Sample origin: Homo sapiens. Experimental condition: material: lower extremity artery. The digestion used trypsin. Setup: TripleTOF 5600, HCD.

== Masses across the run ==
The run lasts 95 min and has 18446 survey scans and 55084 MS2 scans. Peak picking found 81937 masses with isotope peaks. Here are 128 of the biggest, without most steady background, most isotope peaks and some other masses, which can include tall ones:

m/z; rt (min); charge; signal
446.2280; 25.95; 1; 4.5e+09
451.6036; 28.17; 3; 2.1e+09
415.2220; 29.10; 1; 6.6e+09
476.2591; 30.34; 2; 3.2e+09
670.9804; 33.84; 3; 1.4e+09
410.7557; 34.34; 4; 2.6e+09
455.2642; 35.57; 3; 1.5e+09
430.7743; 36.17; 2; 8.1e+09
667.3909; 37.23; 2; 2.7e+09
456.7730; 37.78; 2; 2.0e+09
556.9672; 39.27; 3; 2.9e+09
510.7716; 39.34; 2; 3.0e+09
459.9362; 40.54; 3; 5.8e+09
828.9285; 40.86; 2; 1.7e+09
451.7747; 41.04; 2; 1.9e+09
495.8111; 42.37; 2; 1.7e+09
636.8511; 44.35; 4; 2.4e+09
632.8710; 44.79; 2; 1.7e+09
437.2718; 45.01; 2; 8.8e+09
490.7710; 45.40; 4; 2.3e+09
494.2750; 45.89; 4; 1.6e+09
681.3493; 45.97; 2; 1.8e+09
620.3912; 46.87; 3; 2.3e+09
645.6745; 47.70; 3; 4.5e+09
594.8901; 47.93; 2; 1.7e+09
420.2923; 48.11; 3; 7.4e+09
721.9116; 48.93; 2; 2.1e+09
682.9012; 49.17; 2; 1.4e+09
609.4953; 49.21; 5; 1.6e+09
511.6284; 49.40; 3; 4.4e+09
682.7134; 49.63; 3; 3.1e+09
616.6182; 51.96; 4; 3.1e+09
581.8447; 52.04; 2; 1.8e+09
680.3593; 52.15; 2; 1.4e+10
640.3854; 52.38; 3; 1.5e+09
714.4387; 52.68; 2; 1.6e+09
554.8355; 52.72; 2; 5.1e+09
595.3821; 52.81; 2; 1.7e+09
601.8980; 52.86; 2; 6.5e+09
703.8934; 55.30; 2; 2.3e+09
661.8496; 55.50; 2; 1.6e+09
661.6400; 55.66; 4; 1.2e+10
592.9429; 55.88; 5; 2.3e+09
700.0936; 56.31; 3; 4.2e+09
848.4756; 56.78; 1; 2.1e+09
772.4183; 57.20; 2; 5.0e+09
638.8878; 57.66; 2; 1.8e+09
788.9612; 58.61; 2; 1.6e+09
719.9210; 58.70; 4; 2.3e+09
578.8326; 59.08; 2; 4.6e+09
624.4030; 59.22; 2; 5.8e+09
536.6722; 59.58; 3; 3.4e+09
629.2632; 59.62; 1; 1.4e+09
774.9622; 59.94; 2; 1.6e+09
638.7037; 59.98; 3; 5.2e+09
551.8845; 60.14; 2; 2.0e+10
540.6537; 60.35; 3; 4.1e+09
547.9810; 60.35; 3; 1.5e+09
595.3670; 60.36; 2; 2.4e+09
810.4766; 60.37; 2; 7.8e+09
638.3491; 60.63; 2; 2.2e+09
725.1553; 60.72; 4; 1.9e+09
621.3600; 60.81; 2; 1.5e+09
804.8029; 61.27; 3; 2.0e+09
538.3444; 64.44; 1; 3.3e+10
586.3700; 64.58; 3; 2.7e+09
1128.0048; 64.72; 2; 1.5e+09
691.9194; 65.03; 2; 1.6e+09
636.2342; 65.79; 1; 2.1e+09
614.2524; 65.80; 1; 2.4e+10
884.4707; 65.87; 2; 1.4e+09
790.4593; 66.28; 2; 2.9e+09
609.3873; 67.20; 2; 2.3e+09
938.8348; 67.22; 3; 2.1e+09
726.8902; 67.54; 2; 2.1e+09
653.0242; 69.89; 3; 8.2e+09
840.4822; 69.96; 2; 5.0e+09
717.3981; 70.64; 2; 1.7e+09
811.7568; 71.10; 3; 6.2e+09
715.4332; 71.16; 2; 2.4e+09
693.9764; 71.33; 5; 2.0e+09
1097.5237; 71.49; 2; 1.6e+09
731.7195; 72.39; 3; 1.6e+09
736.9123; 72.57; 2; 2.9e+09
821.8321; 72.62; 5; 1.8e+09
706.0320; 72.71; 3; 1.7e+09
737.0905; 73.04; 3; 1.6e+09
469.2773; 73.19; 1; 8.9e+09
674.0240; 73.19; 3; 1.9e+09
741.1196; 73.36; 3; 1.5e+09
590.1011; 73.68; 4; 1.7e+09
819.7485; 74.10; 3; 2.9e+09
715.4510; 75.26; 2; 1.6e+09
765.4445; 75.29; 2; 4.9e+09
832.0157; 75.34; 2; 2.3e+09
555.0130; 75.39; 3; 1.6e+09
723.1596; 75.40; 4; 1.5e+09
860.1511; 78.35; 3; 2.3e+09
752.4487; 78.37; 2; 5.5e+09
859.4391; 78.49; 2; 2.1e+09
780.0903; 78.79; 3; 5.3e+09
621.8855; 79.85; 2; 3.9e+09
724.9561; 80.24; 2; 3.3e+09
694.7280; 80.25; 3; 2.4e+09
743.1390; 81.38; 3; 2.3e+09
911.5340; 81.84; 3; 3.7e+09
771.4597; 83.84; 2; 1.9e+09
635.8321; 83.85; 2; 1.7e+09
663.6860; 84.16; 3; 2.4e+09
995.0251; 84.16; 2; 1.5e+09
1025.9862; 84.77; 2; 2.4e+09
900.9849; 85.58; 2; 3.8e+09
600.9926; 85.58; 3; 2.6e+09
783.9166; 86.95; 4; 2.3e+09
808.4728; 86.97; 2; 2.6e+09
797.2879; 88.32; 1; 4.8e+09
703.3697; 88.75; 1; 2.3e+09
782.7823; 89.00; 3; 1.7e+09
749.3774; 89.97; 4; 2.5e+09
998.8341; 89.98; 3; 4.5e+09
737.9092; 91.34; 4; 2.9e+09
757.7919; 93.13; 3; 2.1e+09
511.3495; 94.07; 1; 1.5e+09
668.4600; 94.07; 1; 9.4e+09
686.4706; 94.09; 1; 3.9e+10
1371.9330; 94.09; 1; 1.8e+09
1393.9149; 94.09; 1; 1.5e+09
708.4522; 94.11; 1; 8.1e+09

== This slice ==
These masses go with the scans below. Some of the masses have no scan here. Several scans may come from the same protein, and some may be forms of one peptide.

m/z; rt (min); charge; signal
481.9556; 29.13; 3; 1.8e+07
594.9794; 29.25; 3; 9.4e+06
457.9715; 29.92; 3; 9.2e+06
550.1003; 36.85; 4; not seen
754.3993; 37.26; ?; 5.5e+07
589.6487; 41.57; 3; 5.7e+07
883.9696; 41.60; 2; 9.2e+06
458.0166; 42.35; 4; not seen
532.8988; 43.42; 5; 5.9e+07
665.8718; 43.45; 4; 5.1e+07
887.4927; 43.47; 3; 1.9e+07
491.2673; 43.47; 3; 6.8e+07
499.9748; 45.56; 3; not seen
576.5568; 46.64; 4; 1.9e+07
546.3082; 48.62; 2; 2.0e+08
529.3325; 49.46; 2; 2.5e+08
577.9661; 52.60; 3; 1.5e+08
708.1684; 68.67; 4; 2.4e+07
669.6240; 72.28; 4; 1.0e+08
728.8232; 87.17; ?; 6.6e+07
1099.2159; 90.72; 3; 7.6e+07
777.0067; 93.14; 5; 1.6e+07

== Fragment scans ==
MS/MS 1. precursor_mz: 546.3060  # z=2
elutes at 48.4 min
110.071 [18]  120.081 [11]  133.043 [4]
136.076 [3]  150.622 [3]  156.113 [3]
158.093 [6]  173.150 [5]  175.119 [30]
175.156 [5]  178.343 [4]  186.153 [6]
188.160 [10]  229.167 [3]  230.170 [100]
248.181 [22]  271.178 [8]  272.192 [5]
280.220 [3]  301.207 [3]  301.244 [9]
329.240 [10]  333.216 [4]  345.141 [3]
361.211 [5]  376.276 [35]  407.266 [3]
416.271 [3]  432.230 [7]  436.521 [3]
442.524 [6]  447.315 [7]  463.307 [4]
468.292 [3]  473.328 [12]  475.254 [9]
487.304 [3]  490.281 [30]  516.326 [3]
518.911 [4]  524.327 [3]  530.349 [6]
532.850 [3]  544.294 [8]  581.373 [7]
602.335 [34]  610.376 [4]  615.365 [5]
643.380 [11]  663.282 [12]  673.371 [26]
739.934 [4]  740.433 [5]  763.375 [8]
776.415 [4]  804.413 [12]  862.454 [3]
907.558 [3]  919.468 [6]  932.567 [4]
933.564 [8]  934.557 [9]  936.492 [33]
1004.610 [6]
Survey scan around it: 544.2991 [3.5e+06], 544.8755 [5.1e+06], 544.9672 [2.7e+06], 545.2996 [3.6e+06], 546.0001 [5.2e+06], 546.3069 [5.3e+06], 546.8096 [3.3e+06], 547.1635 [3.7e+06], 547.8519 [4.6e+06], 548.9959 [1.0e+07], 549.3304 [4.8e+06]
Assignments: 175.119 y1 +R | 490.281 y4 +AML | 763.375 y7 +SAD | 329.240 b1 +[TMT6plex]-V | 416.271 b2 +S | 487.304 b3 +A | 602.335 b4 +D | 673.371 b5 +A | 804.413 b6 +M | 158.093 y1-NH3 | 271.178 y2-NH3 | 301.244 a1 | 776.415 a6 | 345.141 internal SADA | 230.170 intact tag
Call: [TMT6plex]-VSADAMLR
Match confidence: 99%
Protein: Troponin I, slow skeletal muscle (TNNI1, P19237)

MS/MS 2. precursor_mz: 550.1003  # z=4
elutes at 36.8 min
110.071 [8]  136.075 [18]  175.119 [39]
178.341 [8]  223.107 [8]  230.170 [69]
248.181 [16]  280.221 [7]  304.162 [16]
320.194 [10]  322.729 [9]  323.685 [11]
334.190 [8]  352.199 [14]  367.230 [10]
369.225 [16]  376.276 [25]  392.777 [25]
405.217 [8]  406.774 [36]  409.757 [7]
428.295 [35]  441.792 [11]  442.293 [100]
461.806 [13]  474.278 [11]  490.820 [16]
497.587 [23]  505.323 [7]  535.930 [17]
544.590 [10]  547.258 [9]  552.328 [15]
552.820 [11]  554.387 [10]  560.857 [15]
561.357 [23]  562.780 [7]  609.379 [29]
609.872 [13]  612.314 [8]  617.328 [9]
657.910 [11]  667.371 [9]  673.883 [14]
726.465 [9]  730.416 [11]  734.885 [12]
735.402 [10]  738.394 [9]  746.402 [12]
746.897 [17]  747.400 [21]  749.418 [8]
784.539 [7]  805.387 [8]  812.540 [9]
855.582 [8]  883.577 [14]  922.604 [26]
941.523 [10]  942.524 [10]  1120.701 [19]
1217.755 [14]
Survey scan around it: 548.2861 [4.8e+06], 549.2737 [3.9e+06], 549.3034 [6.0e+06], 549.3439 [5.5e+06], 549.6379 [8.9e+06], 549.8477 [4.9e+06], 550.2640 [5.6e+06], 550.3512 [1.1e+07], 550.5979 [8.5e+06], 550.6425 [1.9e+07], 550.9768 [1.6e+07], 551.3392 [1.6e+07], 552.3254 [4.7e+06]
Assignments: 175.119 y1 +R | 369.225 y3 +PP | 922.604 y6 +PVK[TMT6plex] | 461.806 y6^2 | 1120.701 y8 +PT | 560.857 y8^2 | 1217.755 y9 +P | 609.379 y9^2 | 657.910 y10^2 +P | 322.729 b2^2 +[TMT6plex]-K[TMT6plex]G | 812.540 b4 +PA | 406.774 b4^2 | 883.577 b5 +A | 442.293 b5^2 | 490.820 b6^2 +P | 352.199 y3-NH3 | 855.582 a5 | 554.387 internal PVK[TMT6plex] | 230.170 intact tag
Call: [TMT6plex]-K[TMT6plex]GPAAPPPTPVK[TMT6plex]PPR
Match confidence: 99%
Protein: Caveolae-associated protein 3 (CAVIN3, Q969G5)

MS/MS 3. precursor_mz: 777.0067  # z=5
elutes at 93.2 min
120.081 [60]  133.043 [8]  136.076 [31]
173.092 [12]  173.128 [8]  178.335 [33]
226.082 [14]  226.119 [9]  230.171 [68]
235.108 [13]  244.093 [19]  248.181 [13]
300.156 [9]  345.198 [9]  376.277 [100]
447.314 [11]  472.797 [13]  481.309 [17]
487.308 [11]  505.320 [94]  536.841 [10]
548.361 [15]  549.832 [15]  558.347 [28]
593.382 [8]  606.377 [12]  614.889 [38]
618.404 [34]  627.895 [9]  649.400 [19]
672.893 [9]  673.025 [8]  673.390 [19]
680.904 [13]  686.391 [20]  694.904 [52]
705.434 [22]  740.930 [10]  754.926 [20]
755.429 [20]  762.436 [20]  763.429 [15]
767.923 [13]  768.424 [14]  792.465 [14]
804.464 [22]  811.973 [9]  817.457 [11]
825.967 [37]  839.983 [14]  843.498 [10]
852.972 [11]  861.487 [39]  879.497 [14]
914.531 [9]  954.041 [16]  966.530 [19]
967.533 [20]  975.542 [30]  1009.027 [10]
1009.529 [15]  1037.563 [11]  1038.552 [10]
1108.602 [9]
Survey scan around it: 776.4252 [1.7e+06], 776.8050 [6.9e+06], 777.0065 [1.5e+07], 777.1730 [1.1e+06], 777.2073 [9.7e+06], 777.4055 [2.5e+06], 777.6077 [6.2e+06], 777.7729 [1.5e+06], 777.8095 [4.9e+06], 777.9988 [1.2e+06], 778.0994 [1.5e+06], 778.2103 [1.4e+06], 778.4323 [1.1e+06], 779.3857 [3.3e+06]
Assignments: 376.277 y1 +K[TMT6plex] | 505.320 y2 +E | 618.404 y3 +L | 705.434 y4 +S | 792.465 y5 +S | 879.497 y6 +S | 966.530 y7 +S | 1037.563 y8 +A | 1108.602 y9 +A | 536.841 b5^2 | 593.382 b6^2 +L | 754.926 b8^2 +C[Carbamidomethyl]Y | 804.464 b9^2 +V | 839.983 b10^2 +A | 954.041 b12^2 +LD | 487.308 y2-H2O | 861.487 y6-H2O | 300.156 internal ALD | 120.081 imm. F | 133.043 imm. C(cam) | 136.076 imm. Y | 230.171 intact tag | 755.429 b8^2 13C | 967.533 y7 13C
Call: DIK[TMT6plex]EK[TMT6plex]LC[Carbamidomethyl]YVALDFEQEMAMAASSSSLEK[TMT6plex]
Match confidence: 99%
Protein: POTE ankyrin domain family member I (POTEI, P0CG38)

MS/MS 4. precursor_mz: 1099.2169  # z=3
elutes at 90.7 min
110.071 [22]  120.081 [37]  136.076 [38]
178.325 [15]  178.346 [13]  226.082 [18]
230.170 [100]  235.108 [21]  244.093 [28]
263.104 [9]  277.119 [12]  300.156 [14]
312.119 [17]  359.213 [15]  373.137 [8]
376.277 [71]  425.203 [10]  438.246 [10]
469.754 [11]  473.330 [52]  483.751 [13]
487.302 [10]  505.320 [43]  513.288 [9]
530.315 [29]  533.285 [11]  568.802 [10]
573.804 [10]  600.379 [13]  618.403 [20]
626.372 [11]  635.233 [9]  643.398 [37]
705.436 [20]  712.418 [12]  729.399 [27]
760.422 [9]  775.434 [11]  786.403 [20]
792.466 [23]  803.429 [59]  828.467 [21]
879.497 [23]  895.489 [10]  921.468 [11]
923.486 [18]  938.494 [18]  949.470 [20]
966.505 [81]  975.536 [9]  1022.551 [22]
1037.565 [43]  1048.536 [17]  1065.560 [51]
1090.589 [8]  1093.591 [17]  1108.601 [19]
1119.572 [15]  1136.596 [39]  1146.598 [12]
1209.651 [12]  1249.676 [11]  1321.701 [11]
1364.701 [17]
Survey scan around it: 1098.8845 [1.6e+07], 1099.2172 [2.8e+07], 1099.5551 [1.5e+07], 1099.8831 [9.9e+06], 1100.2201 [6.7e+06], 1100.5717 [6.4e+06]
Relative to scan 3, the neutral mass is about 585.37 Da lighter. Recurring here: that scan's y1, y2, y3, y4, y5, y6, y8 and y9.
Assignments: 376.277 y1 +K[TMT6plex] | 505.320 y2 +E | 618.403 y3 +L | 705.436 y4 +S | 792.466 y5 +S | 879.497 y6 +S | 1037.565 y8 +AS | 1108.601 y9 +A | 487.302 b2 +EK[TMT6plex] | 760.422 b4 +LC[Carbamidomethyl] | 923.486 b5 +Y | 1022.551 b6 +V | 1093.591 b7 +A | 1321.701 b9 +LD | 775.434 y5-NH3 | 1090.589 y9-H2O | 895.489 a5 | 300.156 internal ALD | 120.081 imm. F | 136.076 imm. Y | 230.170 intact tag
Call: EK[TMT6plex]LC[Carbamidomethyl]YVALDFEQEMAMAASSSSLEK[TMT6plex]
Match confidence: 99%
Protein: POTE ankyrin domain family member I (POTEI, P0CG38)

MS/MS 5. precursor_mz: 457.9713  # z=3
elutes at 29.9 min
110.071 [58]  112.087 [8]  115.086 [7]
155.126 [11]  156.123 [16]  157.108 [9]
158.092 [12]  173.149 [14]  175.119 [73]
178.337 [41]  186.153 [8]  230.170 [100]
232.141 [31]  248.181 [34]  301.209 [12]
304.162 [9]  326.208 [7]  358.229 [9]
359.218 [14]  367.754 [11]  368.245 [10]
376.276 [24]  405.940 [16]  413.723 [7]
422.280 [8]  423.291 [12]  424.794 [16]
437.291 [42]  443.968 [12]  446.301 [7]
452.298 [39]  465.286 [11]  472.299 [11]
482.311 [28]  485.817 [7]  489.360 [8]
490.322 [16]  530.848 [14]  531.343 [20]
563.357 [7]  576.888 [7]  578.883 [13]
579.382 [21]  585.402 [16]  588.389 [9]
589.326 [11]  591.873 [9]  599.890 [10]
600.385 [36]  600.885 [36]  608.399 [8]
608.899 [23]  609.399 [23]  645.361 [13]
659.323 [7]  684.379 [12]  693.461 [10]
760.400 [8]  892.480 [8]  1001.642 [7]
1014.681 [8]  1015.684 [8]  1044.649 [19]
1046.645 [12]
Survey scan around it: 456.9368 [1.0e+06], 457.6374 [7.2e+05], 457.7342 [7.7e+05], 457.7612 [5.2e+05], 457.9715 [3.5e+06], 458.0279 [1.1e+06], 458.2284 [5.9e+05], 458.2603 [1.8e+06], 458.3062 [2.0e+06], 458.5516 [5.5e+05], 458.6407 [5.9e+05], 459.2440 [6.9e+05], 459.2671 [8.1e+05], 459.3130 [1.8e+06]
Assignments: 175.119 y1 +R | 482.311 y4 +PPL | 367.754 b2^2 +[TMT6plex]-FK[TMT6plex] | 157.108 y1-H2O | 158.092 y1-NH3 | 465.286 y4-NH3 | 437.291 b3-NH3^2 | 485.817 b4-NH3^2 | 452.298 prec-NH3^3 | 112.087 imm. R-NH3 | 230.170 intact tag
Call: [TMT6plex]-FK[TMT6plex]RPPLR
Match confidence: 90%
Protein: Troponin I, slow skeletal muscle (TNNI1, P19237) (or a close relative)

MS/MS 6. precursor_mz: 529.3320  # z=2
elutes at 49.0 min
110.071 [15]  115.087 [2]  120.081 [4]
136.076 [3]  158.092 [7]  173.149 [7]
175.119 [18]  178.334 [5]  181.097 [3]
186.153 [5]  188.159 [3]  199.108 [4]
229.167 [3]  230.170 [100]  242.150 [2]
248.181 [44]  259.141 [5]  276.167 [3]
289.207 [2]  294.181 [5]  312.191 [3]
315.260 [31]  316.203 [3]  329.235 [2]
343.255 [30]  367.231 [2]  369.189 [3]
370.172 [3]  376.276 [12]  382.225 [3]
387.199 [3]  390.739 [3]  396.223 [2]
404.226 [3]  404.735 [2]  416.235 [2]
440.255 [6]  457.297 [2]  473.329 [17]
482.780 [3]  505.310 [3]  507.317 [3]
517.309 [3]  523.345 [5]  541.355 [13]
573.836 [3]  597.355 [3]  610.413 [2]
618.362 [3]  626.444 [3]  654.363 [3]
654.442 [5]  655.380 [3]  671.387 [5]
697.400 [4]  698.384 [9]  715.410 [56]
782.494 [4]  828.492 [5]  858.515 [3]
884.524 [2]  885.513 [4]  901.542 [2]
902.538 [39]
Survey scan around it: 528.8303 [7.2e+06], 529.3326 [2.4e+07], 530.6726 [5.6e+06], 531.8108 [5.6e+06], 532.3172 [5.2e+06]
Assignments: 175.119 y1 +R | 276.167 y2 +T | 404.226 y3 +Q | 517.309 y4 +L | 618.362 y5 +T | 715.410 y6 +P | 343.255 b1 +[TMT6plex]-I | 541.355 b3 +PT | 654.442 b4 +L | 782.494 b5 +Q | 158.092 y1-NH3 | 259.141 y2-NH3 | 387.199 y3-NH3 | 697.400 y6-H2O | 698.384 y6-NH3 | 523.345 b3-H2O | 315.260 a1 | 626.444 a4 | 294.181 internal PTL-H2O | 312.191 internal PTL | 230.170 intact tag
Call: [TMT6plex]-IPTLQTR
Match confidence: 99%
Protein: Troponin I, slow skeletal muscle (TNNI1, P19237)

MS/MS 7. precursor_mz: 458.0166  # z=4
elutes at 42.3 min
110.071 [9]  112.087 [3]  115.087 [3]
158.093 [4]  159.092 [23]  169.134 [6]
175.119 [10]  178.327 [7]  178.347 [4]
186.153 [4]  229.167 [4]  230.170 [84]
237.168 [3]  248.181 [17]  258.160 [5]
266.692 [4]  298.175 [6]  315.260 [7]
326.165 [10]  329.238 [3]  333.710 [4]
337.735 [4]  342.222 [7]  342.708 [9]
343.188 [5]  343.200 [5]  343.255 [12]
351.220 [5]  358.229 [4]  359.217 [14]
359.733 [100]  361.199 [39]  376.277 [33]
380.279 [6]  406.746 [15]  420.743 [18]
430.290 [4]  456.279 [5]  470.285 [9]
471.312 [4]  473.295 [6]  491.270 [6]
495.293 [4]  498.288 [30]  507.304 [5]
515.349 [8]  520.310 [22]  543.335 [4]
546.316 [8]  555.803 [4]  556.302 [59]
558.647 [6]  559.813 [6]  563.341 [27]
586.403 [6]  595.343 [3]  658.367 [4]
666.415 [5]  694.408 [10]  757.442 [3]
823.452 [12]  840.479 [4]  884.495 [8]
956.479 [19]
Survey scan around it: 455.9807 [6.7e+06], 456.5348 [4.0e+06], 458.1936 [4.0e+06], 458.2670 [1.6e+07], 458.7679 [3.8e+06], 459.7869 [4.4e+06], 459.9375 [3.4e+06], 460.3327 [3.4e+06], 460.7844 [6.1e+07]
Assignments: 376.277 y1 +K[TMT6plex] | 266.692 y2^2 +R | 359.733 y3^2 +W | 495.293 y6^2 +VGD | 559.813 y7^2 +E | 359.217 b1 +[TMT6plex]-E | 258.160 b2^2 +R | 840.479 b5 +PVE | 420.743 b5^2 | 556.302 b8^2 +VGD | 515.349 y2-NH3 | 351.220 y3-NH3^2 | 498.288 b2-NH3 | 595.343 b3-NH3 | 298.175 b3-NH3^2 | 694.408 b4-NH3 | 823.452 b5-NH3 | 343.188 internal WR | 112.087 imm. R-NH3 | 159.092 imm. W | 230.170 intact tag
Call: [TMT6plex]-ERPVEVGDWRK[TMT6plex]
Match confidence: 99%
Protein: Troponin I, slow skeletal muscle (TNNI1, P19237)

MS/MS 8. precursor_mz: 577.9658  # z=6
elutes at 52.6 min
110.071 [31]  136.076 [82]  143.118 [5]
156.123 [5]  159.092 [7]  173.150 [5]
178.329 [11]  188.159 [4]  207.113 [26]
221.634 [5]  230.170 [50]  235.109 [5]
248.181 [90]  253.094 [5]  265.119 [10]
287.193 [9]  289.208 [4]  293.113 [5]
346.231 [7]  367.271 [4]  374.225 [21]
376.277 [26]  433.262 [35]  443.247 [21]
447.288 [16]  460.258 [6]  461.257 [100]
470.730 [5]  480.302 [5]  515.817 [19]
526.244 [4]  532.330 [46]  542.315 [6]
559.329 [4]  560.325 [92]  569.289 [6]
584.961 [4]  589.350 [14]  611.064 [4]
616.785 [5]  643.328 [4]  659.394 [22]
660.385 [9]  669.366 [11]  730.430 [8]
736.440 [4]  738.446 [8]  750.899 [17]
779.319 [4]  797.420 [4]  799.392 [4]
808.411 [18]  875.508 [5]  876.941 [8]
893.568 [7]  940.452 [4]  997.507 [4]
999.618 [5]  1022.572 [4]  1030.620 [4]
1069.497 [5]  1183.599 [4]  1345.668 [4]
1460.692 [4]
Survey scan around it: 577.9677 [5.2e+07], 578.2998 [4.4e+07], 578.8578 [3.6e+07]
Assignments: no assignments
Call: no confident match

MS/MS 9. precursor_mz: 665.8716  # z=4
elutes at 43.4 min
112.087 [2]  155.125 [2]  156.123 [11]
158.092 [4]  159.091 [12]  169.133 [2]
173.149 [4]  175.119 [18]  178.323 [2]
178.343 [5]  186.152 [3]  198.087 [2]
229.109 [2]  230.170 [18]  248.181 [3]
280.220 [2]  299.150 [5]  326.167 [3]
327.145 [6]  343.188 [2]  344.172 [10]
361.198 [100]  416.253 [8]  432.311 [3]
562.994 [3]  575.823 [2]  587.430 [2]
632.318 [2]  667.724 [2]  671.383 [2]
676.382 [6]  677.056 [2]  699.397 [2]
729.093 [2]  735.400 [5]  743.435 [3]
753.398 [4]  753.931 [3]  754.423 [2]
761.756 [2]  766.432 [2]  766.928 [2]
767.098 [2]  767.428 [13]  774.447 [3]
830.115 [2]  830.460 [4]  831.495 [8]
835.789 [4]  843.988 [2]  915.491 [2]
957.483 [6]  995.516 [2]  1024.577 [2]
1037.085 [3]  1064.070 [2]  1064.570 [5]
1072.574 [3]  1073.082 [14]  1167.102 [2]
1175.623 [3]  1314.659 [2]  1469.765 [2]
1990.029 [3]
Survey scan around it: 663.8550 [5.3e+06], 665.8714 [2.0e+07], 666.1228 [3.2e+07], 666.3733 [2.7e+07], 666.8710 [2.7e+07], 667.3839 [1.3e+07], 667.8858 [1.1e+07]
Assignments: 175.119 y1 +R | 361.198 y2 +W | 632.318 y5 +VGD | 957.483 y8 +PVE | 915.491 y13^2 | 587.430 b1 +[TMT6plex]-K[TMT6plex] | 831.495 b3 +ED | 416.253 b3^2 | 774.447 b7^2 | 677.056 b11^3 | 729.093 b13^3 +VG | 767.428 b14^3 +D | 158.092 y1-NH3 | 343.188 y2-H2O | 344.172 y2-NH3 | 843.988 b8-NH3^2 | 112.087 imm. R-NH3 | 159.091 imm. W | 230.170 intact tag
Call: [TMT6plex]-K[TMT6plex]EDTEK[TMT6plex]ERPVEVGDWR
Match confidence: 99%
Protein: Troponin I, slow skeletal muscle (TNNI1, P19237)

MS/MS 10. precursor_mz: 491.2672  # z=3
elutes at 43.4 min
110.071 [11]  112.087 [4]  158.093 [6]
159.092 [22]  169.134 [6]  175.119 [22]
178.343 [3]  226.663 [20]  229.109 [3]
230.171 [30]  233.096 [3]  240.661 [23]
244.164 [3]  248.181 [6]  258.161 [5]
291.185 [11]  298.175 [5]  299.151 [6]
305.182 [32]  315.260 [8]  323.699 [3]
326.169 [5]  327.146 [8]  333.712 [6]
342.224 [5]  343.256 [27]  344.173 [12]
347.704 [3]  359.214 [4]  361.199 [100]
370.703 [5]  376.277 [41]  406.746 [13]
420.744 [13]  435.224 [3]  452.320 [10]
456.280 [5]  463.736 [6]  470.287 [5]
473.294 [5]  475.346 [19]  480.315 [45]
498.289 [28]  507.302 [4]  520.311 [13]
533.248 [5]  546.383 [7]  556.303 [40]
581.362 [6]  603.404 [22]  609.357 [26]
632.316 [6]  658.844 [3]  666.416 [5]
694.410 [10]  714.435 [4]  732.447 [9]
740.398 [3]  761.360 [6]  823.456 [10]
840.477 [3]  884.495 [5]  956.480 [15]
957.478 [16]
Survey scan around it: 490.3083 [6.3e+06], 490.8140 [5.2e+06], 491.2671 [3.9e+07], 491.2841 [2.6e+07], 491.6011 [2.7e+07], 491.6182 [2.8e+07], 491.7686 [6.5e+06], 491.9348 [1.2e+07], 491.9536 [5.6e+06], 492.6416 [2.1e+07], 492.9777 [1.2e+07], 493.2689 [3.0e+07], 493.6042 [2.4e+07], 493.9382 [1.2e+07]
Compared with scan 7, the neutral mass is about 357.26 Da lighter. Recurring here: that scan's b1, b2^2, b5, b5^2 and b8^2.
Assignments: 175.119 y1 +R | 361.199 y2 +W | 533.248 y4 +GD | 632.316 y5 +V | 761.360 y6 +E | 957.478 y8 +PV | 359.214 b1 +[TMT6plex]-E | 258.161 b2^2 +R | 840.477 b5 +PVE | 420.744 b5^2 | 556.303 b8^2 +VGD | 158.093 y1-NH3 | 344.173 y2-NH3 | 498.289 b2-NH3 | 298.175 b3-NH3^2 | 694.410 b4-NH3 | 823.456 b5-NH3 | 326.169 internal PVE | 112.087 imm. R-NH3 | 159.092 imm. W | 230.171 intact tag
Call: [TMT6plex]-ERPVEVGDWR
Match confidence: 99%
Protein: Troponin I, slow skeletal muscle (TNNI1, P19237)
Probable second peptide in the scan: [TMT6plex]-LHEMEGAVK[TMT6plex] (3+), giving 376.277 y1 | 475.346 y2 | 480.315 b2 | 546.383 y3 | 603.404 y4 | 609.357 b3 | 732.447 y5 | 740.398 b4

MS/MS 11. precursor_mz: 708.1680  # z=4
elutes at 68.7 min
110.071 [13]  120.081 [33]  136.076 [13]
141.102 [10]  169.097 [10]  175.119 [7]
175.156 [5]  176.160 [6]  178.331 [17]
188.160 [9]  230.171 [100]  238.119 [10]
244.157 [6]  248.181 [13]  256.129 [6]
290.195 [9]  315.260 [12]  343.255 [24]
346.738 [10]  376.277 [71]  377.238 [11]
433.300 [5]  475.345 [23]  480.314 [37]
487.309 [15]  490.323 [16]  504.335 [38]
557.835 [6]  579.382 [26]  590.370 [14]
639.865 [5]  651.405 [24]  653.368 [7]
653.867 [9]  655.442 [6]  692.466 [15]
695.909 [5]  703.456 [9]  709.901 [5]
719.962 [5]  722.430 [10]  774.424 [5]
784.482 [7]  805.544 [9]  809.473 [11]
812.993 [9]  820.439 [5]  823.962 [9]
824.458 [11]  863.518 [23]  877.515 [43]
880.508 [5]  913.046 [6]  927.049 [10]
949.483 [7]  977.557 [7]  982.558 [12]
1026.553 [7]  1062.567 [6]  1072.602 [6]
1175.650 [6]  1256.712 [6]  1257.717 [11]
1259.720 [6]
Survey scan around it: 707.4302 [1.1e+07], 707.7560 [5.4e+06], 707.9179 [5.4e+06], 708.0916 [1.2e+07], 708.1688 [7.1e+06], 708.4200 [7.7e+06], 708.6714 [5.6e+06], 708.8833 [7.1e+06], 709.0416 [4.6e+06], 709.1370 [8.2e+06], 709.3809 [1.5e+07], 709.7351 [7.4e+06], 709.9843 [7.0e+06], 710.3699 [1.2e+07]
Assignments: 376.277 y1 +K[TMT6plex] | 504.335 y2 +Q | 651.405 y3 +F | 809.473 y5 +SA | 880.508 y6 +A | 977.557 y7 +P | 343.255 b1 +[TMT6plex]-L | 480.314 b2 +H | 579.382 b3 +V | 290.195 b3^2 | 692.466 b4 +L | 346.738 b4^2 | 805.544 b5 +L | 655.442 b7^2 +FK[TMT6plex] | 719.962 b8^2 +E | 784.482 b9^2 +E | 812.993 b10^2 +G | 877.515 b11^2 +E | 927.049 b12^2 +V | 487.309 y2-NH3 | 244.157 y2-NH3^2 | 315.260 a1 | 141.102 internal PA-CO | 169.097 internal PA | 238.119 internal PAS-H2O | 256.129 internal PAS | 110.071 imm. H | 120.081 imm. F | 230.171 intact tag
Call: [TMT6plex]-LHVLLFK[TMT6plex]EEGEVPASAFQK[TMT6plex]
Match confidence: 99%
Protein: Caveolae-associated protein 3 (CAVIN3, Q969G5)

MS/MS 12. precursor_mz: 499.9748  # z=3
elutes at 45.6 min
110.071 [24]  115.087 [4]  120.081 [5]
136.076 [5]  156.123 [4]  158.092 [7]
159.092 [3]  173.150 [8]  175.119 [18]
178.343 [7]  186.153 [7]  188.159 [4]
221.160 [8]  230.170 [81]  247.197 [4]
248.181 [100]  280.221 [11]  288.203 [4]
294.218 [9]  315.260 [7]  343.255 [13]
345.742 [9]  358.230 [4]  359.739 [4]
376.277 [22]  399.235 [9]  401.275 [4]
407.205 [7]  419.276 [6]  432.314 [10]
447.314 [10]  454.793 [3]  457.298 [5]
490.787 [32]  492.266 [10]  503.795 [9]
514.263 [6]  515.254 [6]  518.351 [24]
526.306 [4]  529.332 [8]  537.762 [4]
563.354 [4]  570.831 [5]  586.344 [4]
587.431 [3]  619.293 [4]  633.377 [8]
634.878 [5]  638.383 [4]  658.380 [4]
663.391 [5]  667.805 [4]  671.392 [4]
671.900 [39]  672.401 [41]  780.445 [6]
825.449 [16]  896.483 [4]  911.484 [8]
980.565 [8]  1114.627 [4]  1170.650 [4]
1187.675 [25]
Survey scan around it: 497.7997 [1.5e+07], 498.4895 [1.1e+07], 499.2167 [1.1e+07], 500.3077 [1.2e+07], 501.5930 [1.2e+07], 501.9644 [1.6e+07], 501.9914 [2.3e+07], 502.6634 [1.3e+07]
Assignments: 376.277 y1 +K[TMT6plex] | 447.314 y2 +A | 518.351 y3 +A | 633.377 y4 +D | 780.445 y5 +F | 911.484 y6 +M | 587.431 b1 +[TMT6plex]-K[TMT6plex] | 294.218 b1^2 | 359.739 b2^2 +M | 980.565 b4 +FD | 490.787 b4^2 | 526.306 b5^2 +A | 120.081 imm. F | 230.170 intact tag
Call: [TMT6plex]-K[TMT6plex]MFDAAK[TMT6plex]
Match confidence: 99%
Protein: Troponin I, slow skeletal muscle (TNNI1, P19237)

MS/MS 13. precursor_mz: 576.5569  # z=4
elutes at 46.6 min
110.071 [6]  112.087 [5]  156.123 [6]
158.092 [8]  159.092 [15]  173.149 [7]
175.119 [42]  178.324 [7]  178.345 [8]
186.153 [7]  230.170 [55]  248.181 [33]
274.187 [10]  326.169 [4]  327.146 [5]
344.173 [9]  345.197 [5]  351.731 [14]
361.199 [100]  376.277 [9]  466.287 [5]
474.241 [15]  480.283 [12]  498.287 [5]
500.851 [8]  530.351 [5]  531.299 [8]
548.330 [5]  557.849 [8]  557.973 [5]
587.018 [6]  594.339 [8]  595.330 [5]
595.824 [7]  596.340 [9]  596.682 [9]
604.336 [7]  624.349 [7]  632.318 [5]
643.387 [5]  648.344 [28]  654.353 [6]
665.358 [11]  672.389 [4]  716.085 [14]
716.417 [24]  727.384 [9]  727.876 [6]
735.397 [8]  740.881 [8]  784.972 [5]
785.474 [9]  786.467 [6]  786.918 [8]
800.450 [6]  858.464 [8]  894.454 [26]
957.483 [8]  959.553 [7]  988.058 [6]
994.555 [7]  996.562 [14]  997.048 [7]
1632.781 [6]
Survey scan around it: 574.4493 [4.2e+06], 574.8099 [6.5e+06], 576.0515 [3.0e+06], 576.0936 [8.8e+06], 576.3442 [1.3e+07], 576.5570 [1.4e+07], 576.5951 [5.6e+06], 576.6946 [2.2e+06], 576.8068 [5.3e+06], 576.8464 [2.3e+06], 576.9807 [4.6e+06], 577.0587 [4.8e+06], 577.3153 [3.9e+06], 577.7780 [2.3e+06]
Against scan 9, the neutral mass is about 357.26 Da lighter. Recurring here: scan 9's y1, y2, y5 and y8. Moved by the same mass, divided by the ion's charge: scan 9's b3 to 474.241 (b2 here), b7^2 to 595.824 (b6^2 here), b11^3 to 557.973 (b10^3 here), b14^3 to 648.344 (b13^3 here).
Assignments: 175.119 y1 +R | 361.199 y2 +W | 632.318 y5 +VGD | 957.483 y8 +PVE | 800.450 y11^2 +K[TMT6plex]ER | 474.241 b2 +[TMT6plex]-ED | 531.299 b5^2 +TEK[TMT6plex] | 595.824 b6^2 +E | 557.973 b10^3 | 648.344 b13^3 +VGD | 158.092 y1-NH3 | 344.173 y2-NH3 | 665.358 b7-NH3^2 | 112.087 imm. R-NH3 | 159.092 imm. W | 230.170 intact tag
Call: [TMT6plex]-EDTEK[TMT6plex]ERPVEVGDWR
Match confidence: 98%
Protein: Troponin I, slow skeletal muscle (TNNI1, P19237)

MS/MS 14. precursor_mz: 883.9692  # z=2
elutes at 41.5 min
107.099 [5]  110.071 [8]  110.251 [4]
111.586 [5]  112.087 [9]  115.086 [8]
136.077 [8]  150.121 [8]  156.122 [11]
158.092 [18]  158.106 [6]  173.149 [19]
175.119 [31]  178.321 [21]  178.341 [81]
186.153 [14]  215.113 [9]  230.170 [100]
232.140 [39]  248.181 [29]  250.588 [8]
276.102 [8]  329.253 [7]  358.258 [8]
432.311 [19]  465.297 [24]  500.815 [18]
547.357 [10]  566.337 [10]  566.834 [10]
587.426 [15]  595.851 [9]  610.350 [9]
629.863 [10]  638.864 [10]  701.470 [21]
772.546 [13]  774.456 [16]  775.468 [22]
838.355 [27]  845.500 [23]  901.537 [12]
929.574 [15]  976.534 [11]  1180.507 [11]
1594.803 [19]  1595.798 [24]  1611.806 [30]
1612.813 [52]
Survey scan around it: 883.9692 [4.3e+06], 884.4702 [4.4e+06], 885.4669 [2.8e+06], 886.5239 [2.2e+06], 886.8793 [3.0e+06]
Assignments: 175.119 y1 +R | 232.140 y2 +G | 838.355 y8 | 1180.507 y11 +NVE | 587.426 b1 +[TMT6plex]-K[TMT6plex] | 701.470 b2 +N | 929.574 b4 +VE | 566.337 b6^2 +AM | 158.092 y1-NH3 | 215.113 y2-NH3 | 772.546 a3 | 276.102 internal MSG | 112.087 imm. R-NH3 | 230.170 intact tag | 566.834 b6^2 13C
Call: [TMT6plex]-K[TMT6plex]NVEAMSGMEGR
Match confidence: 99%
Protein: Troponin I, slow skeletal muscle (TNNI1, P19237)

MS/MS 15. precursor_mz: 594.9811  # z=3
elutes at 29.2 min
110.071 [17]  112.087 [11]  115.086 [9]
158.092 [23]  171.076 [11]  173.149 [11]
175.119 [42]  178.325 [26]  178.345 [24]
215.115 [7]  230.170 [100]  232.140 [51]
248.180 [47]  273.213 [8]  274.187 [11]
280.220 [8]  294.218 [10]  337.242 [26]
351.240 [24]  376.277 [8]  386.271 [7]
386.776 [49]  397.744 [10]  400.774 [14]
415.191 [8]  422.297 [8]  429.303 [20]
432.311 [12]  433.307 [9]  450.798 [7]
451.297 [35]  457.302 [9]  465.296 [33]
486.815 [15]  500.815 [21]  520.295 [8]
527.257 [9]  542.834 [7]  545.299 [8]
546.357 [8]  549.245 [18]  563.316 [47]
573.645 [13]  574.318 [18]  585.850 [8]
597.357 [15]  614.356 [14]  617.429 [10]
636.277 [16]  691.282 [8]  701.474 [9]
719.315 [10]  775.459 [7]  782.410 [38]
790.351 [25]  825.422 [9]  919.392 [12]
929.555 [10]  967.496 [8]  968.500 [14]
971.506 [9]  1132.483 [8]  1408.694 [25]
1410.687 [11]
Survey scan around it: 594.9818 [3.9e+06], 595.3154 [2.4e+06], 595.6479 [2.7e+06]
Relative to scan 14, the neutral mass is about 16.00 Da heavier. The peaks in common include scan 14's b2, y1 and y2.
Assignments: 175.119 y1 +R | 232.140 y2 +G | 549.245 y5 +GME | 636.277 y6 +S | 294.218 b1^2 +[TMT6plex]-K[TMT6plex] | 701.474 b2 +N | 351.240 b2^2 | 400.774 b3^2 +V | 465.296 b4^2 +E | 500.815 b5^2 +A | 158.092 y1-NH3 | 215.115 y2-NH3 | 719.315 y7-CH4SO | 790.351 y8-CH4SO | 919.392 y9-CH4SO | 573.645 prec-CH4SO^3 | 112.087 imm. R-NH3 | 230.170 intact tag
Call: [TMT6plex]-K[TMT6plex]NVEAM[Oxidation]SGMEGR
Match confidence: 99%
Protein: Troponin I, slow skeletal muscle (TNNI1, P19237)

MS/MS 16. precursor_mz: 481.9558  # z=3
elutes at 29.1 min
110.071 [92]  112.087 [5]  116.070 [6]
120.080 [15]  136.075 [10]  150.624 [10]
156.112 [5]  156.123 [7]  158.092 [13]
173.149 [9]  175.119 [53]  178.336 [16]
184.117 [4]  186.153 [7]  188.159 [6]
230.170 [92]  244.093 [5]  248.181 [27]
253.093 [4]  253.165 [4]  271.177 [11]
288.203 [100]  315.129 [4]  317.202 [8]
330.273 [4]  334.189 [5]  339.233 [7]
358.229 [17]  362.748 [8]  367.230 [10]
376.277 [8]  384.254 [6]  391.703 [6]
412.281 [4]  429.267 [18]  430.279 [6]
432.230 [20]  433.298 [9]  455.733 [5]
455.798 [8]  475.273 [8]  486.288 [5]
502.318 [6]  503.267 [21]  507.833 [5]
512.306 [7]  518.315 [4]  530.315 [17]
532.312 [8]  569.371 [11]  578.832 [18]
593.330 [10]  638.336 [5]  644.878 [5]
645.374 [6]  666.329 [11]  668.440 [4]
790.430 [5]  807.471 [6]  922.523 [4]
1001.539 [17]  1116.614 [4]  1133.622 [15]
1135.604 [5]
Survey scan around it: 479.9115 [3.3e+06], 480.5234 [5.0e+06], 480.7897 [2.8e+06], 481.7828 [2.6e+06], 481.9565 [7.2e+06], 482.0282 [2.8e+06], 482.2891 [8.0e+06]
Assignments: 175.119 y1 +R | 288.203 y2 +L | 367.230 b1 +[TMT6plex]-H | 184.117 b1^2 | 362.748 b2^2 +K[TMT6plex] | 412.281 b3^2 +V | 455.798 b4^2 +S | 578.832 b6^2 +MD | 158.092 y1-NH3 | 271.177 y2-NH3 | 530.315 y7-H2O^2 | 339.233 a1 | 110.071 imm. H | 112.087 imm. R-NH3 | 230.170 intact tag
Call: [TMT6plex]-HK[TMT6plex]VSMDLR
Match confidence: 99%
Protein: Troponin I, slow skeletal muscle (TNNI1, P19237)

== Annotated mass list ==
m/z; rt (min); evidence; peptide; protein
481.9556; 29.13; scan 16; [TMT6plex]-HK[TMT6plex]VSMDLR; TNNI1
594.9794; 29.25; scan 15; [TMT6plex]-K[TMT6plex]NVEAM[Oxidation]SGMEGR; TNNI1
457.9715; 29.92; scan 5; [TMT6plex]-FK[TMT6plex]RPPLR; TNNI1 (or a close relative)
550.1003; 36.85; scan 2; [TMT6plex]-K[TMT6plex]GPAAPPPTPVK[TMT6plex]PPR; CAVIN3
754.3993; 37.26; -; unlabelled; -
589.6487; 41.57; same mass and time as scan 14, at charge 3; [TMT6plex]-K[TMT6plex]NVEAMSGMEGR; TNNI1
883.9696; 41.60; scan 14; [TMT6plex]-K[TMT6plex]NVEAMSGMEGR; TNNI1
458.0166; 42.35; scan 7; [TMT6plex]-ERPVEVGDWRK[TMT6plex]; TNNI1
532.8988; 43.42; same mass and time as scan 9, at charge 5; [TMT6plex]-K[TMT6plex]EDTEK[TMT6plex]ERPVEVGDWR; TNNI1
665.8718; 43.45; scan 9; [TMT6plex]-K[TMT6plex]EDTEK[TMT6plex]ERPVEVGDWR; TNNI1
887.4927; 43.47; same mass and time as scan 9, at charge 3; [TMT6plex]-K[TMT6plex]EDTEK[TMT6plex]ERPVEVGDWR; TNNI1
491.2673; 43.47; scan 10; [TMT6plex]-ERPVEVGDWR; TNNI1
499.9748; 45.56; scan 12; [TMT6plex]-K[TMT6plex]MFDAAK[TMT6plex]; TNNI1
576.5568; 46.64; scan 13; [TMT6plex]-EDTEK[TMT6plex]ERPVEVGDWR; TNNI1
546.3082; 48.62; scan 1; [TMT6plex]-VSADAMLR; TNNI1
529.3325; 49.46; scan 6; [TMT6plex]-IPTLQTR; TNNI1
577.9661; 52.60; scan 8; unlabelled; -
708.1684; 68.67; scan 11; [TMT6plex]-LHVLLFK[TMT6plex]EEGEVPASAFQK[TMT6plex]; CAVIN3
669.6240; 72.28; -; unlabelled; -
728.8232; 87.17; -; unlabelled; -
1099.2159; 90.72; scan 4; EK[TMT6plex]LC[Carbamidomethyl]YVALDFEQEMAMAASSSSLEK[TMT6plex]; POTEI
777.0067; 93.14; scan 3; DIK[TMT6plex]EK[TMT6plex]LC[Carbamidomethyl]YVALDFEQEMAMAASSSSLEK[TMT6plex]; POTEI

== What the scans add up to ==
- Scans 1, 5, 6, 7, 9, 10, 12, 13, 14, 15 and 16: 10 peptides of Troponin I, slow skeletal muscle (TNNI1, P19237). These scans cover residues 49-55, 108-114, 118-125, 132-139, 147-174 and 176-182 of its 187 residues. 1 of the peptides could also come from a close relative.
- Scans 2 and 11: 2 peptides of Caveolae-associated protein 3 (CAVIN3, Q969G5). These scans cover residues 122-140 and 197-211 of its 261 residues.
- Scans 3 and 4: 2 peptides of POTE ankyrin domain family member I (POTEI, P0CG38). These scans cover residues 911-938 of its 1075 residues.